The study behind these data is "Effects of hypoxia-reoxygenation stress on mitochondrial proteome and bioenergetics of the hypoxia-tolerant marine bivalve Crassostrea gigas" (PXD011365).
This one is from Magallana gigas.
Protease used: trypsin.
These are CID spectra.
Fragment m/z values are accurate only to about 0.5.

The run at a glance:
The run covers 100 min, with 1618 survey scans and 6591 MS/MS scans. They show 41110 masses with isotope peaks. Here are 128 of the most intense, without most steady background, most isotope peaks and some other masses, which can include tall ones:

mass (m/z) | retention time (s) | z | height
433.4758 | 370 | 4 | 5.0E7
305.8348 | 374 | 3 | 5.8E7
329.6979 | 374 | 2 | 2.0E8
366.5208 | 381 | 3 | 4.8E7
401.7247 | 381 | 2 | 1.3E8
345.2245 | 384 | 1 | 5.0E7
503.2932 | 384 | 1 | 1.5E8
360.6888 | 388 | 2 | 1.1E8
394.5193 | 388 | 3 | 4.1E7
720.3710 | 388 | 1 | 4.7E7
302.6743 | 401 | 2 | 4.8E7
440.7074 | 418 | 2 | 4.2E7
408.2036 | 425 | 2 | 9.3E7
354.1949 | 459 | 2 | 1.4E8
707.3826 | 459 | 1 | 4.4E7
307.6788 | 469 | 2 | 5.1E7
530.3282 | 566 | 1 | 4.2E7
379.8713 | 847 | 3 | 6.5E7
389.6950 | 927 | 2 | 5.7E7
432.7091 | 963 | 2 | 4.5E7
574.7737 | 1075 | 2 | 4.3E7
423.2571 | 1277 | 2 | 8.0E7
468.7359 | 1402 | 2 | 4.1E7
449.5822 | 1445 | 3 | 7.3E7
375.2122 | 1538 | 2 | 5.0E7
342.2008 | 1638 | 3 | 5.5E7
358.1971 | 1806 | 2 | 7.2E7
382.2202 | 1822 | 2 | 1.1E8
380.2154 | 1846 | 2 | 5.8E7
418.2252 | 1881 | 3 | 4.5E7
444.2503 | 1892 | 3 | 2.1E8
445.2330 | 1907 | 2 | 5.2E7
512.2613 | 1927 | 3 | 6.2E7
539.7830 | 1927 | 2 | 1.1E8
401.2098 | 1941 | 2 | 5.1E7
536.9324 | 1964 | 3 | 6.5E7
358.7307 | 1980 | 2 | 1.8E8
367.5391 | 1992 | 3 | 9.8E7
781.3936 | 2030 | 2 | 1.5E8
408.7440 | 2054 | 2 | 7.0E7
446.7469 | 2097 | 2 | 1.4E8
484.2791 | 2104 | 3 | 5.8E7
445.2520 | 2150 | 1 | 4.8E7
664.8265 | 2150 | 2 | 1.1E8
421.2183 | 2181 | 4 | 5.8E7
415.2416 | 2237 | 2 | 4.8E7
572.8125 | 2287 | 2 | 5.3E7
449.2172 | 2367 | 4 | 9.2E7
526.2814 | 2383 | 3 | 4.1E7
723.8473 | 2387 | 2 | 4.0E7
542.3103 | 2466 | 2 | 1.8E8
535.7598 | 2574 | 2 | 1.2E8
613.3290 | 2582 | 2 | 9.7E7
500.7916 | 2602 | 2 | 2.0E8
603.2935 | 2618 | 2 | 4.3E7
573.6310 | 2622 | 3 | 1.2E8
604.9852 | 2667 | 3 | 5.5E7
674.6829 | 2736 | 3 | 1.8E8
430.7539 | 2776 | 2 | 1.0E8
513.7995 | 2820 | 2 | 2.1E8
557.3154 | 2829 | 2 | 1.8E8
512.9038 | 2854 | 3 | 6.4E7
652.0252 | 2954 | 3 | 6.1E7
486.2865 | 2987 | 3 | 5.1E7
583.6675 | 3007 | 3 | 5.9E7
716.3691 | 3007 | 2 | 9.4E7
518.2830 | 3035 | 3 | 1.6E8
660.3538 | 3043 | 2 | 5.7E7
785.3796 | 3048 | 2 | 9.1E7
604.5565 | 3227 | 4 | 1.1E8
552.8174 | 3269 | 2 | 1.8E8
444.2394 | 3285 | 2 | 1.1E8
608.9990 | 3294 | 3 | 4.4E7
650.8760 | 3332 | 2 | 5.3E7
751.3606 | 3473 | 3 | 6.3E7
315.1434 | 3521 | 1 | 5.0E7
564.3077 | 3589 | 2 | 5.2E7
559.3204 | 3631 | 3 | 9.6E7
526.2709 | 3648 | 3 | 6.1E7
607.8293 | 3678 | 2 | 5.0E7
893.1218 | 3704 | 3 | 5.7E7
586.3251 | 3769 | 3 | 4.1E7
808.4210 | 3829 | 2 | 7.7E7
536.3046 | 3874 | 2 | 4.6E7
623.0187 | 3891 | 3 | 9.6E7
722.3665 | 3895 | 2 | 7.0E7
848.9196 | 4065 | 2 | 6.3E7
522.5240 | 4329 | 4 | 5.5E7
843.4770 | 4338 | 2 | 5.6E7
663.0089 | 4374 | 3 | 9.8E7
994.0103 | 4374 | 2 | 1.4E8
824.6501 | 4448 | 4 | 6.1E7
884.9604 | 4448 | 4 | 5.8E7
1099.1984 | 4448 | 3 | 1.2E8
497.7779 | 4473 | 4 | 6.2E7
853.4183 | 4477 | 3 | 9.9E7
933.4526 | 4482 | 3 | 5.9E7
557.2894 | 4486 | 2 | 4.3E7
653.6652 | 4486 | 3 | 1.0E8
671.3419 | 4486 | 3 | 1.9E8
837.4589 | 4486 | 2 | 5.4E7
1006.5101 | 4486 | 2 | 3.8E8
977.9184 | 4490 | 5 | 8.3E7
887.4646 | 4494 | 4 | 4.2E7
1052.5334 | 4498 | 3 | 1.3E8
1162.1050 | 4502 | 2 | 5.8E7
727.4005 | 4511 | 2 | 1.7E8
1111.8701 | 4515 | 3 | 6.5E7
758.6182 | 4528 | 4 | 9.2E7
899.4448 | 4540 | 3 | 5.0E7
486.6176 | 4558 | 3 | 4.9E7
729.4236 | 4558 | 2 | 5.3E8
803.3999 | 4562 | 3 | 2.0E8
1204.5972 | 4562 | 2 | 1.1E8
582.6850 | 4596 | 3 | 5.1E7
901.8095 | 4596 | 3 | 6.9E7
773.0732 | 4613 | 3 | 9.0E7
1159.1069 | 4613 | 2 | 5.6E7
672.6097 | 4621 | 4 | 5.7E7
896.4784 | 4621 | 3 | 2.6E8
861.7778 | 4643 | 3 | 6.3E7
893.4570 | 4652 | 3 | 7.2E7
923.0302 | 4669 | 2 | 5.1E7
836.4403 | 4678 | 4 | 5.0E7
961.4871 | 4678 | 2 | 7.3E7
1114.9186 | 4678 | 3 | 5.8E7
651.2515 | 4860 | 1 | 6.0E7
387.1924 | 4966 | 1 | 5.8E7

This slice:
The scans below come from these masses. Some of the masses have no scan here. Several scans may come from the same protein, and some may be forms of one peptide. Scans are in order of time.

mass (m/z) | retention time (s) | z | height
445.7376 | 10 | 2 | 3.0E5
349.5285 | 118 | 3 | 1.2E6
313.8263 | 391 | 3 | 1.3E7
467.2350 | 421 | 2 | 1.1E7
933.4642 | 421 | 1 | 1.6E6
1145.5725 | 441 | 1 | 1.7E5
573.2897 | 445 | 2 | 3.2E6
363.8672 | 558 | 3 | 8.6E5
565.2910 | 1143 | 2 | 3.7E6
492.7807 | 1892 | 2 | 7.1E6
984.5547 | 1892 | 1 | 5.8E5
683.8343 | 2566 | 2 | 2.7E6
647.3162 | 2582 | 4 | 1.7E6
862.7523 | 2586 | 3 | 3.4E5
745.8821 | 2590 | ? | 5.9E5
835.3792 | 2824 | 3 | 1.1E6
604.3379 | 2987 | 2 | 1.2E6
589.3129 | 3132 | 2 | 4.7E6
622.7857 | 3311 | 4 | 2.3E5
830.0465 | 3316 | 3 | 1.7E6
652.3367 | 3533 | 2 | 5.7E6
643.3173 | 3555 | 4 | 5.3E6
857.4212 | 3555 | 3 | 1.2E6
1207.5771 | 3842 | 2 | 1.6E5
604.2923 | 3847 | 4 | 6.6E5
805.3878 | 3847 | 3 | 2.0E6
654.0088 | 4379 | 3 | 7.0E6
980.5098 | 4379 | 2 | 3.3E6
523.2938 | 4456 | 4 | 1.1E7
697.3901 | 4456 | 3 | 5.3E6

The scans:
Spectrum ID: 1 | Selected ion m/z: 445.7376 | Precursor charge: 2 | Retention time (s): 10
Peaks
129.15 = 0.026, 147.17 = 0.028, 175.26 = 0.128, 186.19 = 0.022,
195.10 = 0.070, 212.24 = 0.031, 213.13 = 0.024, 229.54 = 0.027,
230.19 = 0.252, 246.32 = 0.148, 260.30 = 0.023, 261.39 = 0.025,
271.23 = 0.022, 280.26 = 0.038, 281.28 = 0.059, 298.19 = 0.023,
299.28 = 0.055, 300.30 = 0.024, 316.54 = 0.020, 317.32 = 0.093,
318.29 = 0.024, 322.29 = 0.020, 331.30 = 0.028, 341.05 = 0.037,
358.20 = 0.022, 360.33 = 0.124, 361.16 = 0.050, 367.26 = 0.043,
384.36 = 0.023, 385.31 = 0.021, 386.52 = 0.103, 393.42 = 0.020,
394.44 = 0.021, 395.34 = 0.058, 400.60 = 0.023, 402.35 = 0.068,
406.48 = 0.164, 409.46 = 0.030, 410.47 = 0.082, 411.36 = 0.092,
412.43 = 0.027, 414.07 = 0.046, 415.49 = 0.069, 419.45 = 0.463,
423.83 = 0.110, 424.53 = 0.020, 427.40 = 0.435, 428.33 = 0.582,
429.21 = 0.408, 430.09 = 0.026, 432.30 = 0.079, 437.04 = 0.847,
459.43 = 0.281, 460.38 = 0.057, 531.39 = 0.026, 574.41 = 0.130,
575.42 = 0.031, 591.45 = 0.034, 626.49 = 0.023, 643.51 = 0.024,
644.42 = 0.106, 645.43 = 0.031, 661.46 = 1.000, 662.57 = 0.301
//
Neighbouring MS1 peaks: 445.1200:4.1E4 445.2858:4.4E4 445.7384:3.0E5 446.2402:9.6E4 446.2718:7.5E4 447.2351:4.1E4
Likeliest peptide: TQSDVGKR [very strong]
Source protein: Tektin (A0A8W8IGH4, Magallana gigas)
What each peak is: 175.26: y1, 212.24: b2-18, 230.19: b2, 299.28: b3-18, 317.32: b3, 360.33: y3, 386.52: y7-18(2+), 432.30: b4, 437.04: precursor-18(2+), 459.43: y4, 460.38: y4 isotope, 531.39: b5, 574.41: y5, 575.42: y5 isotope, 643.51: y6-18, 644.42: y6-17, 645.43: y6-17 isotope, 661.46: y6, 662.57: y6 isotope

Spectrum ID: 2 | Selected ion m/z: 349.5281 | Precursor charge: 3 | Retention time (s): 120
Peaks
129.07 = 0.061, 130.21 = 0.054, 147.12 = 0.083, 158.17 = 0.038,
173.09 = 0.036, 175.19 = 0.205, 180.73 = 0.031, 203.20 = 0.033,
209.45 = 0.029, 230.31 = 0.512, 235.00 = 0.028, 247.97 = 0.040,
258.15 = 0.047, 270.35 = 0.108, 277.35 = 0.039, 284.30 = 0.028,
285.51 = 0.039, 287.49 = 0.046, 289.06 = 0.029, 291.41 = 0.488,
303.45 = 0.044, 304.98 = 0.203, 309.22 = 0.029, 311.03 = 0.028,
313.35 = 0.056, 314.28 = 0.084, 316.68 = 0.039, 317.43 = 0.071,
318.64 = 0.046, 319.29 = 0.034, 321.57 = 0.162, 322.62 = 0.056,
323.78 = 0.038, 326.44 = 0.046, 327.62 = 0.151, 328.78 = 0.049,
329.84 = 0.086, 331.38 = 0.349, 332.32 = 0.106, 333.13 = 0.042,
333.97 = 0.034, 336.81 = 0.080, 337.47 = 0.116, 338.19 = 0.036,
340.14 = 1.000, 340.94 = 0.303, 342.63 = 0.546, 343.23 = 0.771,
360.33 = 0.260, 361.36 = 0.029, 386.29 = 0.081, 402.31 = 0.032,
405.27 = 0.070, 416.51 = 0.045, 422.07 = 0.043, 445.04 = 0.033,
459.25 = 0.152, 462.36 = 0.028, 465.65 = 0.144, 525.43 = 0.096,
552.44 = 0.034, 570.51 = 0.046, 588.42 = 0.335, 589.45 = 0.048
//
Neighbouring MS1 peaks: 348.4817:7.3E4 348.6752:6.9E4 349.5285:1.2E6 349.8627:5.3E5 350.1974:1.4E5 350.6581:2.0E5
Compared with scan 1, the neutral mass is about 156.10 Da heavier. Recurring here: that scan's y1, y3 and y4. Shifted by that mass: that scan's b2 to 386.29 (b3 here), b4 to 588.42 (b5 here).
Likeliest peptide: RTQSDVGKR [very strong]
Source protein: Tektin (A0A8W8IGH4, Magallana gigas)
What each peak is: 175.19: y1, 230.31: y4(2+) or a2, 331.38: y6(2+), 360.33: y3, 361.36: y3 isotope, 386.29: b3, 459.25: y4, 588.42: b5, 589.45: b5 isotope

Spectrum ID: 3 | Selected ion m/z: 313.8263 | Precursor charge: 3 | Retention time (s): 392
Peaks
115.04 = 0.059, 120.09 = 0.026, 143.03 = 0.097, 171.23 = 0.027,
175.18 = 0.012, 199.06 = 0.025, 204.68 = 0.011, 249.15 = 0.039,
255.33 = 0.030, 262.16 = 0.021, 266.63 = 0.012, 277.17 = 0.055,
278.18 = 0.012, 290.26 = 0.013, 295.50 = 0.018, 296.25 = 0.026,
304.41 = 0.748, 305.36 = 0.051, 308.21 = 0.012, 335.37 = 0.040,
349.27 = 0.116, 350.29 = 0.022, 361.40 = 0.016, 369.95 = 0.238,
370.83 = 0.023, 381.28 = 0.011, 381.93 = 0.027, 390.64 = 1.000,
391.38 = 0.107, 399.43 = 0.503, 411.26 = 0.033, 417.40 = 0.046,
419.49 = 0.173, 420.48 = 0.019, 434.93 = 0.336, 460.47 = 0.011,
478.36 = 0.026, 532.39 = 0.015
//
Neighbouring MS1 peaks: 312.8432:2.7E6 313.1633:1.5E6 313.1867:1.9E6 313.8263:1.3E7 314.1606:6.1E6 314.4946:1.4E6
Likeliest peptide: AAQHDLER [very strong]
Source protein: Tektin (A0A8W8IGH4, Magallana gigas)
What each peak is: 143.03: b2, 262.16: b5(2+), 304.41: y2, 335.37: y5(2+), 399.43: y6(2+), 417.40: y3, 434.93: y7(2+)

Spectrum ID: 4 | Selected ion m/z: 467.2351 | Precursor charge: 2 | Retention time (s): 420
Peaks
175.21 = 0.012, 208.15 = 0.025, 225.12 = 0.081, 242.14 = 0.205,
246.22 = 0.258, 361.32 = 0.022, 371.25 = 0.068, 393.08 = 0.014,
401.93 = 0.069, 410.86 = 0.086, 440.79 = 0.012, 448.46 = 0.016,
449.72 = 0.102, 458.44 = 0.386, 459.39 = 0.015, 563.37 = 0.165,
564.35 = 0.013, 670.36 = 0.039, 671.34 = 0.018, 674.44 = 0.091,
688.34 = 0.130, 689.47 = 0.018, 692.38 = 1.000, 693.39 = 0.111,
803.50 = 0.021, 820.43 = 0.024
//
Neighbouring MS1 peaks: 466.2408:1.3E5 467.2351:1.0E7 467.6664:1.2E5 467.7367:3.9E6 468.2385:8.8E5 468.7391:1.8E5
Likeliest peptide: IQETTDAR [very strong]
Source protein: Tektin (A0A8W8IGH4, Magallana gigas)
What each peak is: 175.21: y1, 225.12: b2-17, 242.14: b2, 246.22: y2, 361.32: y3, 371.25: b3, 401.93: y7-18(2+), 410.86: y7(2+), 458.44: precursor-18(2+), 563.37: y5, 564.35: y5 isotope, 670.36: b6-18, 674.44: y6-18, 688.34: b6, 689.47: b6 isotope, 692.38: y6, 693.39: y6 isotope, 803.50: y7-17, 820.43: y7

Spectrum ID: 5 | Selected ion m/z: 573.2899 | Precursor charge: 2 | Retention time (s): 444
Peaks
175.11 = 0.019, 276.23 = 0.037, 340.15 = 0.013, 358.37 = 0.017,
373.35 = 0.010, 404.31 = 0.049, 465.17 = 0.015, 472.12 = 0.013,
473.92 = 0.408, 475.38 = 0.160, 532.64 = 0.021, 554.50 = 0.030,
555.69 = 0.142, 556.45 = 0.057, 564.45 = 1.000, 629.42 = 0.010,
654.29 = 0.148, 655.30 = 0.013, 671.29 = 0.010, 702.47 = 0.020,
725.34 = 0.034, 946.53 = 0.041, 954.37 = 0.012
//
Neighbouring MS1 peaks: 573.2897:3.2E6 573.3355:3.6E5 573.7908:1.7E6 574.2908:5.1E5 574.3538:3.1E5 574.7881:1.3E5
Likeliest peptide: QAPM(+15.99)QVAQTR [very strong]
Source protein: Tektin (A0A8W8IGH4, Magallana gigas)
What each peak is: 276.23: y2, 404.31: y3, 473.92: y8(2+), 475.38: y4, 564.45: precursor-18(2+), 654.29: b6-17, 655.30: b6-17 isotope, 725.34: b7-17, 946.53: y8

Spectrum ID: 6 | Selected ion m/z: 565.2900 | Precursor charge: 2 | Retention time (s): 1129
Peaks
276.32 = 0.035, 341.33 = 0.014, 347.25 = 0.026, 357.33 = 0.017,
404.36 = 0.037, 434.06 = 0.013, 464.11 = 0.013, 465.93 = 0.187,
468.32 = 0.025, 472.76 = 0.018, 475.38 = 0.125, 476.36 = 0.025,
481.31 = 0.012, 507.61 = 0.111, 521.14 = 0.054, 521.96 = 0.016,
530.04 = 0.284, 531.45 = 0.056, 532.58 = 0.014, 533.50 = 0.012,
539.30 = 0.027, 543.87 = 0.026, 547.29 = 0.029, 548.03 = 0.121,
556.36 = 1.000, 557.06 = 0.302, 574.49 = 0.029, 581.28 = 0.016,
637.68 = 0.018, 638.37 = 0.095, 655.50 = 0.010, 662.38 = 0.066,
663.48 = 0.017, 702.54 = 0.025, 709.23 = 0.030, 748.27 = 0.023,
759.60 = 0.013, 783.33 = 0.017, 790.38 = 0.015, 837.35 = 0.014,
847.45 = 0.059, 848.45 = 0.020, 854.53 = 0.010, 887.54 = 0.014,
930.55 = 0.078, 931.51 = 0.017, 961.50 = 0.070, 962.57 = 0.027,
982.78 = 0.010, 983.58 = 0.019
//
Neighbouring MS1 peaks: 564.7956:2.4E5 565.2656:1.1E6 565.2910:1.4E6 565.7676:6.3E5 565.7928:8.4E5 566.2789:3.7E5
Against scan 5, this peptide measures about 16.00 Da lighter. Shared peaks include scan 5's y2, y3 and y4. Moved by the same mass, divided by the ion's charge: that scan's y8 to 930.55, y8(2+) to 465.93.
Likeliest peptide: QAPMQVAQTR [very strong]
Source protein: Tektin (A0A8W8IGH4, Magallana gigas)
What each peak is: 276.32: y2, 404.36: y3, 465.93: y8(2+), 475.38: y4, 476.36: y4 isotope, 539.30: b5-17, 574.49: y5, 638.37: b6-17, 702.54: y6, 930.55: y8, 931.51: y8 isotope

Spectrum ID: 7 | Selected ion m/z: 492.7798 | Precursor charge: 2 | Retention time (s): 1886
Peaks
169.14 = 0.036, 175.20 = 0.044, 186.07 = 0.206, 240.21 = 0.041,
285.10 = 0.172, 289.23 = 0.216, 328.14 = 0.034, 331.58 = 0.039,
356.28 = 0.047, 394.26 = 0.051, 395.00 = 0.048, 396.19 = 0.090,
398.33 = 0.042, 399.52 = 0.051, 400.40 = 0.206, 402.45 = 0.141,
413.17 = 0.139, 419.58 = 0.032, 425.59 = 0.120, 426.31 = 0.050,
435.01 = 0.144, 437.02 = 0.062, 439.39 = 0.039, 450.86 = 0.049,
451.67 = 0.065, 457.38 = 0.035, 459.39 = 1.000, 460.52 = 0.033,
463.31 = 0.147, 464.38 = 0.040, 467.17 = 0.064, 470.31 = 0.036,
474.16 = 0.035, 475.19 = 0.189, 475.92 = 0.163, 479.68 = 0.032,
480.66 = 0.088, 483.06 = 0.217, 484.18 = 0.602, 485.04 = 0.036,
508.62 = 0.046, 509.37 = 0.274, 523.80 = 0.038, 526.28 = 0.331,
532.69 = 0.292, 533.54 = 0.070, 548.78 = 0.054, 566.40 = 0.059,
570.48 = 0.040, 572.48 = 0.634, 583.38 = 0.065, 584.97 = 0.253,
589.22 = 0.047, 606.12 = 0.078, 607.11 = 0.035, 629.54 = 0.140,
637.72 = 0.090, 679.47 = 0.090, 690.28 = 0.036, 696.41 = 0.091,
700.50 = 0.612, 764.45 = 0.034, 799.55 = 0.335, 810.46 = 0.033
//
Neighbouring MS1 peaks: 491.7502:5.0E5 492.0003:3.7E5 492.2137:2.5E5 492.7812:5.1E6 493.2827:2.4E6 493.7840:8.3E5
Likeliest peptide: ANVQLGLNR [very strong]
Source protein: Tektin (A0A8W8IGH4, Magallana gigas)
What each peak is: 169.14: b2-17, 175.20: y1, 186.07: b2, 285.10: b3, 289.23: y2, 396.19: b4-17, 400.40: y7(2+), 402.45: y3, 413.17: b4, 459.39: y4, 460.52: y4 isotope, 484.18: precursor-18(2+), 509.37: b5-17, 526.28: b5, 566.40: b6-17, 572.48: y5, 583.38: b6, 679.47: b7-17, 696.41: b7, 700.50: y6, 799.55: y7, 810.46: b8

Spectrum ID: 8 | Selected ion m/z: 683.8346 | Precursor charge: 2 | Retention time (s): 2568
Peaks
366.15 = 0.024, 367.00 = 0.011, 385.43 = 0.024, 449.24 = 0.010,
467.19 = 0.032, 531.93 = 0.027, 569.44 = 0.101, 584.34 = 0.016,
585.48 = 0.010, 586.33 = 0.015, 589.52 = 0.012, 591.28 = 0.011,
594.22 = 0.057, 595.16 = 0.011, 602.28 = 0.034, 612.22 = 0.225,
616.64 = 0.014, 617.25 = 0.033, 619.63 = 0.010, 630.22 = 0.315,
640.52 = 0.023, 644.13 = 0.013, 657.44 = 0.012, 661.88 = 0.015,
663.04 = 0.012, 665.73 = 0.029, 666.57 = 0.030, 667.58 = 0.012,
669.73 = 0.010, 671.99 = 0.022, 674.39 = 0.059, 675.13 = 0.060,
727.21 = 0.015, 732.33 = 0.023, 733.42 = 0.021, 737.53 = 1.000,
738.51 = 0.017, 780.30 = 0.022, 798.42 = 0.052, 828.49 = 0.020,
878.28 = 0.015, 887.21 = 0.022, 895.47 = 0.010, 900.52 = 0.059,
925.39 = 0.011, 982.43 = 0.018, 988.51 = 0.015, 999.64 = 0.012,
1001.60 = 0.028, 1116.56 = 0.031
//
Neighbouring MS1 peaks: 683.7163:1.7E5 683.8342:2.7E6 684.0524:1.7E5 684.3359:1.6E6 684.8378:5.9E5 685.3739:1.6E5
Likeliest peptide: SYDTYPAPSPLR [very strong]
Source protein: Tektin (A0A8W8IGH4, Magallana gigas)
What each peak is: 366.15: b3, 385.43: y3, 467.19: b4, 569.44: y5, 602.28: a5, 612.22: b5-18, 630.22: b5, 737.53: y7, 738.51: y7 isotope, 780.30: b7-18, 798.42: b7, 895.47: b8, 900.52: y8, 1001.60: y9, 1116.56: y10

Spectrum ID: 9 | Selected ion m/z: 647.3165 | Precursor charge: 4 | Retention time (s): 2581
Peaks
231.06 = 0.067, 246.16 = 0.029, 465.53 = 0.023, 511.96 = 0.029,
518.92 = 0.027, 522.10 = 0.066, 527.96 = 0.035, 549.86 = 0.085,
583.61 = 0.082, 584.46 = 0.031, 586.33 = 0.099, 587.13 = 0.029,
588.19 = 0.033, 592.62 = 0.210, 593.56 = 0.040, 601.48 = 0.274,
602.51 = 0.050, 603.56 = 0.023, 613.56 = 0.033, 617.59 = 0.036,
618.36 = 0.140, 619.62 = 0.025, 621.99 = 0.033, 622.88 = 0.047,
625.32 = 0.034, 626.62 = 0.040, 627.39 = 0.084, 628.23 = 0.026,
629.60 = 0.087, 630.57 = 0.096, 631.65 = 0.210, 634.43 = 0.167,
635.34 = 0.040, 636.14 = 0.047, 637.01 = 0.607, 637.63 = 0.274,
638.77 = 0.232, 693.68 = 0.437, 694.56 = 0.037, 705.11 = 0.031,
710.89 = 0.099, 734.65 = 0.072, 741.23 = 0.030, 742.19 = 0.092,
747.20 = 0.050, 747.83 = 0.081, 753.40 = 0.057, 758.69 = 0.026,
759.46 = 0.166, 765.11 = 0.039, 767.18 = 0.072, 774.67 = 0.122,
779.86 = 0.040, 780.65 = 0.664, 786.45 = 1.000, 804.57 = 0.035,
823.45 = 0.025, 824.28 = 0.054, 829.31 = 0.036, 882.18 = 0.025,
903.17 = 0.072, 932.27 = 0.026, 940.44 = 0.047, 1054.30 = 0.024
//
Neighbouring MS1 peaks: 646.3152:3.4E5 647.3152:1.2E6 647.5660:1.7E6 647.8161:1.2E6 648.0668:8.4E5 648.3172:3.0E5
Likeliest peptide: TEVQHETDNM(+15.99)ITEINALQEAKR [very strong]
Source protein: Tektin (A0A8W8IGH4, Magallana gigas)
What each peak is: 231.06: b2, 549.86: y14(3+), 586.33: y10(2+), 601.48: b10(2+), 637.01: y11(2+), 693.68: y12(2+), 786.45: y20(3+), 940.44: b8, 1054.30: b9

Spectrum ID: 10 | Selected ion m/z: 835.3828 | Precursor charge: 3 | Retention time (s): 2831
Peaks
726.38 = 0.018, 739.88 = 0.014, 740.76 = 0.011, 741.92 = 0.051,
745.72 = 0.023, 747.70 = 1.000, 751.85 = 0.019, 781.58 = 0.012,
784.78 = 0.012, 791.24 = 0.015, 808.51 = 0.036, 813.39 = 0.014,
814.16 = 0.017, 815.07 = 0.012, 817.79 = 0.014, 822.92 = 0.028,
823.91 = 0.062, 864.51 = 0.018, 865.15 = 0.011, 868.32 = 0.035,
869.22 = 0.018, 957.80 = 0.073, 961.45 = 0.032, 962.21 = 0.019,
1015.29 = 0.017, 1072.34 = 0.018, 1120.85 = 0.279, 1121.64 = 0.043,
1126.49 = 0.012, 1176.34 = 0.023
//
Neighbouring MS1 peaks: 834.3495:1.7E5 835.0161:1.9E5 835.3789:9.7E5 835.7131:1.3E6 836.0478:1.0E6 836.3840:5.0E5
Likeliest peptide: YTPNDWM(+15.99)TSNQGNYLASDRVR [strong]
Source protein: Tektin (A0A8W8IGH4, Magallana gigas)
What each peak is: 747.70: y19(3+), 957.80: y16(2+), 961.45: y8-18, 1120.85: y19(2+)

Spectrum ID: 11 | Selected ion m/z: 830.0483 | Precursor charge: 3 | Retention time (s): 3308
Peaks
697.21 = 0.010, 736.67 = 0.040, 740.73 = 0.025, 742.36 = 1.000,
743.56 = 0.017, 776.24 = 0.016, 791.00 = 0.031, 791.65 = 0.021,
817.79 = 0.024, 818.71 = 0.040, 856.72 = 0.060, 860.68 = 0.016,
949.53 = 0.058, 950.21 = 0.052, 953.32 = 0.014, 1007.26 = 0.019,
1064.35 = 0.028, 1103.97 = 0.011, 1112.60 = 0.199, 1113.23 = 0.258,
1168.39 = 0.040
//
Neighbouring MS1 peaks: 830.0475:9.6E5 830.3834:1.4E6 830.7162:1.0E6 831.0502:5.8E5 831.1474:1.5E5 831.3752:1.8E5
Relative to scan 10, the neutral mass is about 16.00 Da lighter. Shifted by that mass, divided by the ion's charge: that scan's y16(2+) to 949.53, y19(2+) to 1112.60, y19(3+) to 742.36.
Likeliest peptide: YTPNDWMTSNQGNYLASDRVR [strong]
Source protein: Tektin (A0A8W8IGH4, Magallana gigas)
What each peak is: 740.73: y13(2+), 742.36: y19(3+), 791.00: y14(2+), 856.72: y15(2+), 949.53: y16(2+), 1064.35: y18(2+), 1112.60: y19(2+)

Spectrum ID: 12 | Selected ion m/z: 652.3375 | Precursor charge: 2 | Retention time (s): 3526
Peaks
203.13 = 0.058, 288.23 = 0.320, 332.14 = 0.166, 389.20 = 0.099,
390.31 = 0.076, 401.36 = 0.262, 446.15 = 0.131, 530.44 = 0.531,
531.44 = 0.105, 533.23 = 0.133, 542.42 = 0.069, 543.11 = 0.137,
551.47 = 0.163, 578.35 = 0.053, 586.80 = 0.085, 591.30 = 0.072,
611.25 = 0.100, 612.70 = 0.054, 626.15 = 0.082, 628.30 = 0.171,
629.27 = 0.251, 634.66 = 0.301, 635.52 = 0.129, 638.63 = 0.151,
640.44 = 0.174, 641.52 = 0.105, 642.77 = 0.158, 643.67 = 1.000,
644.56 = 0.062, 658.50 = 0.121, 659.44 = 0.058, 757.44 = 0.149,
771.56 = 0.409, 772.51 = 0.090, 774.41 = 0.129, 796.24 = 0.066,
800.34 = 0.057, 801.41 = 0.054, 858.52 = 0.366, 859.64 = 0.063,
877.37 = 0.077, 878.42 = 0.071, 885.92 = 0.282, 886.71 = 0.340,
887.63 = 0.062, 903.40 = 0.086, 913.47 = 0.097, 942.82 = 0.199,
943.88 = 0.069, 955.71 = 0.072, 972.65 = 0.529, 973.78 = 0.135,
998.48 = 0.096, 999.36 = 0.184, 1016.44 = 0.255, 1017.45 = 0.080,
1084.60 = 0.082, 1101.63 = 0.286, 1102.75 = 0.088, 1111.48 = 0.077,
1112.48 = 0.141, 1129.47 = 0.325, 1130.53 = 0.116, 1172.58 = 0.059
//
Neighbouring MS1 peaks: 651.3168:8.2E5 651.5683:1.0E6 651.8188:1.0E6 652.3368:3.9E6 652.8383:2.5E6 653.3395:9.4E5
Likeliest peptide: MAENSLQELLR [very strong]
Source protein: Tektin (A0A8W8IGH4, Magallana gigas)
What each peak is: 203.13: b2, 288.23: y2, 332.14: b3, 401.36: y3, 446.15: b4, 530.44: y4, 531.44: y4 isotope, 533.23: b5, 542.42: y9-18(2+), 551.47: y9(2+), 586.80: y10(2+), 628.30: b6-18, 629.27: b6-17, 640.44: y5-18, 643.67: precursor-18(2+), 658.50: y5, 659.44: y5 isotope, 757.44: b7-17, 771.56: y6, 772.51: y6 isotope, 774.41: b7, 858.52: y7, 859.64: y7 isotope, 903.40: b8, 972.65: y8, 973.78: y8 isotope, 998.48: b9-18, 1016.44: b9, 1017.45: b9 isotope, 1084.60: y9-17, 1101.63: y9, 1102.75: y9 isotope, 1111.48: b10-18, 1112.48: b10-17, 1129.47: b10, 1130.53: b10 isotope, 1172.58: y10

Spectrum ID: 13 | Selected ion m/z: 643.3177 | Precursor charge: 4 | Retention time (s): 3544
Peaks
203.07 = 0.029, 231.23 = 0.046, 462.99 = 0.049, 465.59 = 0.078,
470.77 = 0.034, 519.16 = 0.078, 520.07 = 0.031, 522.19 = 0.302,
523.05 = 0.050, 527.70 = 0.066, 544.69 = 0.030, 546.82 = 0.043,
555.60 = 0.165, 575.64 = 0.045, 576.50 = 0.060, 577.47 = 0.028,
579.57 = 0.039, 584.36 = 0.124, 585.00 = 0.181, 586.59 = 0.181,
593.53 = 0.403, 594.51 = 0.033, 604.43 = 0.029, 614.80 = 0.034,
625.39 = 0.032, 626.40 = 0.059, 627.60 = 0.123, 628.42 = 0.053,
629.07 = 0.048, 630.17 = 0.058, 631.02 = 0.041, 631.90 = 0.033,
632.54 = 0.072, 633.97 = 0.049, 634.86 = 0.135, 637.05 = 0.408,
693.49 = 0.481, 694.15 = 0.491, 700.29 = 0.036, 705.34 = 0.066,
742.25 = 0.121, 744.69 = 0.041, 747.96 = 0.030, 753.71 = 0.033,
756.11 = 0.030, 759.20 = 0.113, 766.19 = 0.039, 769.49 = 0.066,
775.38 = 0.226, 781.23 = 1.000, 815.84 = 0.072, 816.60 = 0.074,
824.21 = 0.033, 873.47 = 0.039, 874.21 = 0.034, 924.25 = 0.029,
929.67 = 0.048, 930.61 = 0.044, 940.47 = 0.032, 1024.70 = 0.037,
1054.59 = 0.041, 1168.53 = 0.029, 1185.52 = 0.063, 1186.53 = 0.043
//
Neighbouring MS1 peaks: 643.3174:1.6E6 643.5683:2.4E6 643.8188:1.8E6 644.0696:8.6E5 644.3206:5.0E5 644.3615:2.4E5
Relative to scan 9, the neutral mass is about 16.00 Da lighter. Shared peaks include scan 9's b2, b8, b9, y10(2+), y11(2+) and y12(2+). Shifted by that mass, divided by the ion's charge: scan 9's b10(2+) to 593.53.
Likeliest peptide: TEVQHETDNMITEINALQEAKR [very strong]
Source protein: Tektin (A0A8W8IGH4, Magallana gigas)
What each peak is: 203.07: a2, 231.23: b2, 522.19: y9(2+), 584.36: b10-18(2+), 586.59: y10(2+), 593.53: b10(2+), 637.05: y11(2+), 693.49: y12(2+), 700.29: b12(2+), 759.20: y13(2+), 873.47: y15(2+), 929.67: y8, 940.47: b8, 1054.59: b9, 1168.53: b10-17, 1185.52: b10, 1186.53: b10 isotope

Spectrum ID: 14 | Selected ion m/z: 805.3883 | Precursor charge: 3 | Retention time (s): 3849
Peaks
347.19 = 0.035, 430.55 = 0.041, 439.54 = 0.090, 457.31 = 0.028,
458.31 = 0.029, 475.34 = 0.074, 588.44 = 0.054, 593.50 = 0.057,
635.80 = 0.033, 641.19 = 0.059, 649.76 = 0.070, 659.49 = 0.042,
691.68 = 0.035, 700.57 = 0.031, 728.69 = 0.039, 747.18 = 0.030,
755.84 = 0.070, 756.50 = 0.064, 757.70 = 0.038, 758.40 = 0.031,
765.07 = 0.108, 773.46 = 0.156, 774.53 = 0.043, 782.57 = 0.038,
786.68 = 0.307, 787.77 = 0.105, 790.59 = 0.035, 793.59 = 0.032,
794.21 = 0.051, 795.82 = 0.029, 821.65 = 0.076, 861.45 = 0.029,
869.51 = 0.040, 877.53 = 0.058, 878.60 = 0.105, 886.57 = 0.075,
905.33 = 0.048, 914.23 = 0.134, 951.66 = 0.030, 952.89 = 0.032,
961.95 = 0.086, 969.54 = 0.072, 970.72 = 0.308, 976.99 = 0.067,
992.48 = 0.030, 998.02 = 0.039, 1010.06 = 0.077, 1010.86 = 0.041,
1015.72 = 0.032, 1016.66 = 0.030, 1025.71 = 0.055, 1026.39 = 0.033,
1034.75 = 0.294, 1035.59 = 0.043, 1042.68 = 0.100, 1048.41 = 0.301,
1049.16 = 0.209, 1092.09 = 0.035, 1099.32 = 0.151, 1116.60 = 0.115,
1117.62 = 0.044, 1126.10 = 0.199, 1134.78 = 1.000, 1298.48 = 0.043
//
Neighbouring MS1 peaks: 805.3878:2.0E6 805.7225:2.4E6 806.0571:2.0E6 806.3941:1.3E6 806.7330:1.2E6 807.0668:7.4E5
Relative to scan 13, this peptide measures about 156.10 Da lighter. Recurring here: scan 13's b10(2+) and b12(2+). Shifted by that mass: scan 13's y8 to 773.46 (y7 here).
Likeliest peptide: TEVQHETDNMITEINALQEAK [very strong]
Source protein: Tektin (A0A8W8IGH4, Magallana gigas)
What each peak is: 347.19: y3, 457.31: y4-18, 475.34: y4, 588.44: y5, 593.50: b10(2+), 659.49: y6, 700.57: b12(2+), 765.07: b13(2+), 773.46: y7, 774.53: y7 isotope, 786.68: y14-18(2+), 821.65: b14(2+), 878.60: b15(2+), 886.57: y8, 914.23: b16(2+), 961.95: b17-17(2+) or b17-18(2+), 970.72: b17(2+), 1015.72: y9, 1034.75: b18(2+), 1099.32: b19(2+), 1116.60: y10, 1117.62: y10 isotope, 1134.78: b20(2+), 1298.48: b11

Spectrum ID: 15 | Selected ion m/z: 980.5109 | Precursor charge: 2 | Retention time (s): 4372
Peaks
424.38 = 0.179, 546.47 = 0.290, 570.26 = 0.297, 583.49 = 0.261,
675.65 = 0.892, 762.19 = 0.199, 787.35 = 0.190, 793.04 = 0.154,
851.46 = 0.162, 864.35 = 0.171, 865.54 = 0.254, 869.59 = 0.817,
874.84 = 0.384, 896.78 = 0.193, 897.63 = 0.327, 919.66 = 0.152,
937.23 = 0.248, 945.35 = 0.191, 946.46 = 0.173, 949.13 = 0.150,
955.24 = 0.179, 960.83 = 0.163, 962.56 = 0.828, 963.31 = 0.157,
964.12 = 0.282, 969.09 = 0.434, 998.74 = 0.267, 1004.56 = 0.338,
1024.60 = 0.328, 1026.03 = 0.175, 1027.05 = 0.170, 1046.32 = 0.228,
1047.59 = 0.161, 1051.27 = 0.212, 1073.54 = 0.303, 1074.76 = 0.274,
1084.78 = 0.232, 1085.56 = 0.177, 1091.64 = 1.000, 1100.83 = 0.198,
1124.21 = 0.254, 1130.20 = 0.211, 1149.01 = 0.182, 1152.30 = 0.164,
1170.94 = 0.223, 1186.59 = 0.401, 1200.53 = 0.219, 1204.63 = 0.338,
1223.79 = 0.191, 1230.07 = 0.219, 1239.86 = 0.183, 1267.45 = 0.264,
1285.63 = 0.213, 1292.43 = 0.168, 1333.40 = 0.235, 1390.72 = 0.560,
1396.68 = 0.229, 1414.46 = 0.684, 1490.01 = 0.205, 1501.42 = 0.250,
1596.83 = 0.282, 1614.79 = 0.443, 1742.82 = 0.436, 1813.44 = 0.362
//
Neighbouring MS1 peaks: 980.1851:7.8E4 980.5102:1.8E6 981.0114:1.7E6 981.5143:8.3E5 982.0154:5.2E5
Likeliest peptide: LVEEVGEISETVESLQAK [very strong]
Source protein: Tektin (A0A8W8IGH4, Magallana gigas)
What each peak is: 546.47: y5 or y10(2+), 570.26: b5, 675.65: y6, 851.46: b8-18, 869.59: b8, 874.84: y16(2+), 1004.56: y9, 1091.64: y10, 1186.59: b11, 1204.63: y11, 1285.63: b12, 1390.72: y13, 1396.68: b13-18, 1414.46: b13, 1490.01: y14, 1596.83: b15-18, 1614.79: b15, 1742.82: b16

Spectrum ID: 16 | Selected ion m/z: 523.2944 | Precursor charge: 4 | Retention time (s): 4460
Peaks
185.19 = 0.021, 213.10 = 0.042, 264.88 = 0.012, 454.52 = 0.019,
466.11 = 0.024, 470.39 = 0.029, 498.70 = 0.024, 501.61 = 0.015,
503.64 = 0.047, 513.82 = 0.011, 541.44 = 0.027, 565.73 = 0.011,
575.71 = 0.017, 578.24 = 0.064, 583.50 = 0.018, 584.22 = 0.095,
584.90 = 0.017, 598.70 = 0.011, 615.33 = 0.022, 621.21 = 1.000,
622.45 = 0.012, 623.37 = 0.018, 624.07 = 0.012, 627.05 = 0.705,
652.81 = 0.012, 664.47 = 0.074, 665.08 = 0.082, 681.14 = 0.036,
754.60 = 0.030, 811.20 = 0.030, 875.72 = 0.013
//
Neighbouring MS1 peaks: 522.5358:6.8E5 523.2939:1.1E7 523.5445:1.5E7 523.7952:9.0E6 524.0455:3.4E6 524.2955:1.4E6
Likeliest peptide: VLQEIFDMEKNIELLKK [very strong]
Source protein: Tektin (A0A8W8IGH4, Magallana gigas)
What each peak is: 185.19: a2, 213.10: b2, 470.39: b4, 503.64: y12(3+), 584.22: y14(3+), 627.05: y15(3+), 681.14: y11(2+), 754.60: y12(2+), 811.20: y13(2+)

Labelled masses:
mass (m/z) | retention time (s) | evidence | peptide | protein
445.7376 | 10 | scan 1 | TQSDVGKR | Tektin (A0A8W8IGH4)
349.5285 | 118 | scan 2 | RTQSDVGKR | Tektin (A0A8W8IGH4)
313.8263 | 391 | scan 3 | AAQHDLER | Tektin (A0A8W8IGH4)
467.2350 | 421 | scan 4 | IQETTDAR | Tektin (A0A8W8IGH4)
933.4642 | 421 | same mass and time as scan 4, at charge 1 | IQETTDAR | Tektin (A0A8W8IGH4)
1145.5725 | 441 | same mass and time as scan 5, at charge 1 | QAPM(+15.99)QVAQTR | Tektin (A0A8W8IGH4)
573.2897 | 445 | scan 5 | QAPM(+15.99)QVAQTR | Tektin (A0A8W8IGH4)
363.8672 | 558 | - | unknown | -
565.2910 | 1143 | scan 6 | QAPMQVAQTR | Tektin (A0A8W8IGH4)
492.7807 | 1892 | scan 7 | ANVQLGLNR | Tektin (A0A8W8IGH4)
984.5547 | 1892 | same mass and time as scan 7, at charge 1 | ANVQLGLNR | Tektin (A0A8W8IGH4)
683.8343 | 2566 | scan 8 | SYDTYPAPSPLR | Tektin (A0A8W8IGH4)
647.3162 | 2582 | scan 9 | TEVQHETDNM(+15.99)ITEINALQEAKR | Tektin (A0A8W8IGH4)
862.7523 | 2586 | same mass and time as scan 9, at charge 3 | TEVQHETDNM(+15.99)ITEINALQEAKR | Tektin (A0A8W8IGH4)
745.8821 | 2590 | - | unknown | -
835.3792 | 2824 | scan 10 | YTPNDWM(+15.99)TSNQGNYLASDRVR | Tektin (A0A8W8IGH4)
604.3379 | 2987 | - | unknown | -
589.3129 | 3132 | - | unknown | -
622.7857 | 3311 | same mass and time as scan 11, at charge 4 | YTPNDWMTSNQGNYLASDRVR | Tektin (A0A8W8IGH4)
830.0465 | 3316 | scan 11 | YTPNDWMTSNQGNYLASDRVR | Tektin (A0A8W8IGH4)
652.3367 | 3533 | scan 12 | MAENSLQELLR | Tektin (A0A8W8IGH4)
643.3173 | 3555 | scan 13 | TEVQHETDNMITEINALQEAKR | Tektin (A0A8W8IGH4)
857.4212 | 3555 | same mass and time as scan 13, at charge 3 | TEVQHETDNMITEINALQEAKR | Tektin (A0A8W8IGH4)
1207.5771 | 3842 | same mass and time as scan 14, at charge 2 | TEVQHETDNMITEINALQEAK | Tektin (A0A8W8IGH4)
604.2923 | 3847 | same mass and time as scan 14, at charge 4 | TEVQHETDNMITEINALQEAK | Tektin (A0A8W8IGH4)
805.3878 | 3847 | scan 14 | TEVQHETDNMITEINALQEAK | Tektin (A0A8W8IGH4)
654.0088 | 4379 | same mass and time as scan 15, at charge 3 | LVEEVGEISETVESLQAK | Tektin (A0A8W8IGH4)
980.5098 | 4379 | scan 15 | LVEEVGEISETVESLQAK | Tektin (A0A8W8IGH4)
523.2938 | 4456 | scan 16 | VLQEIFDMEKNIELLKK | Tektin (A0A8W8IGH4)
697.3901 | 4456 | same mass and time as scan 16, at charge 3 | VLQEIFDMEKNIELLKK | Tektin (A0A8W8IGH4)

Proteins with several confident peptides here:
- Scans 1, 2, 3, 4, 5, 6, 7, 8, 9, 10, 11, 12, 13, 14, 15 and 16: 13 peptides of Tektin (A0A8W8IGH4, Magallana gigas). These scans cover residues 55-66, 128-148, 171-179, 192-213, 274-290, 385-392, 402-418, 424-433, 454-471 and 474-484 of its 523 residues.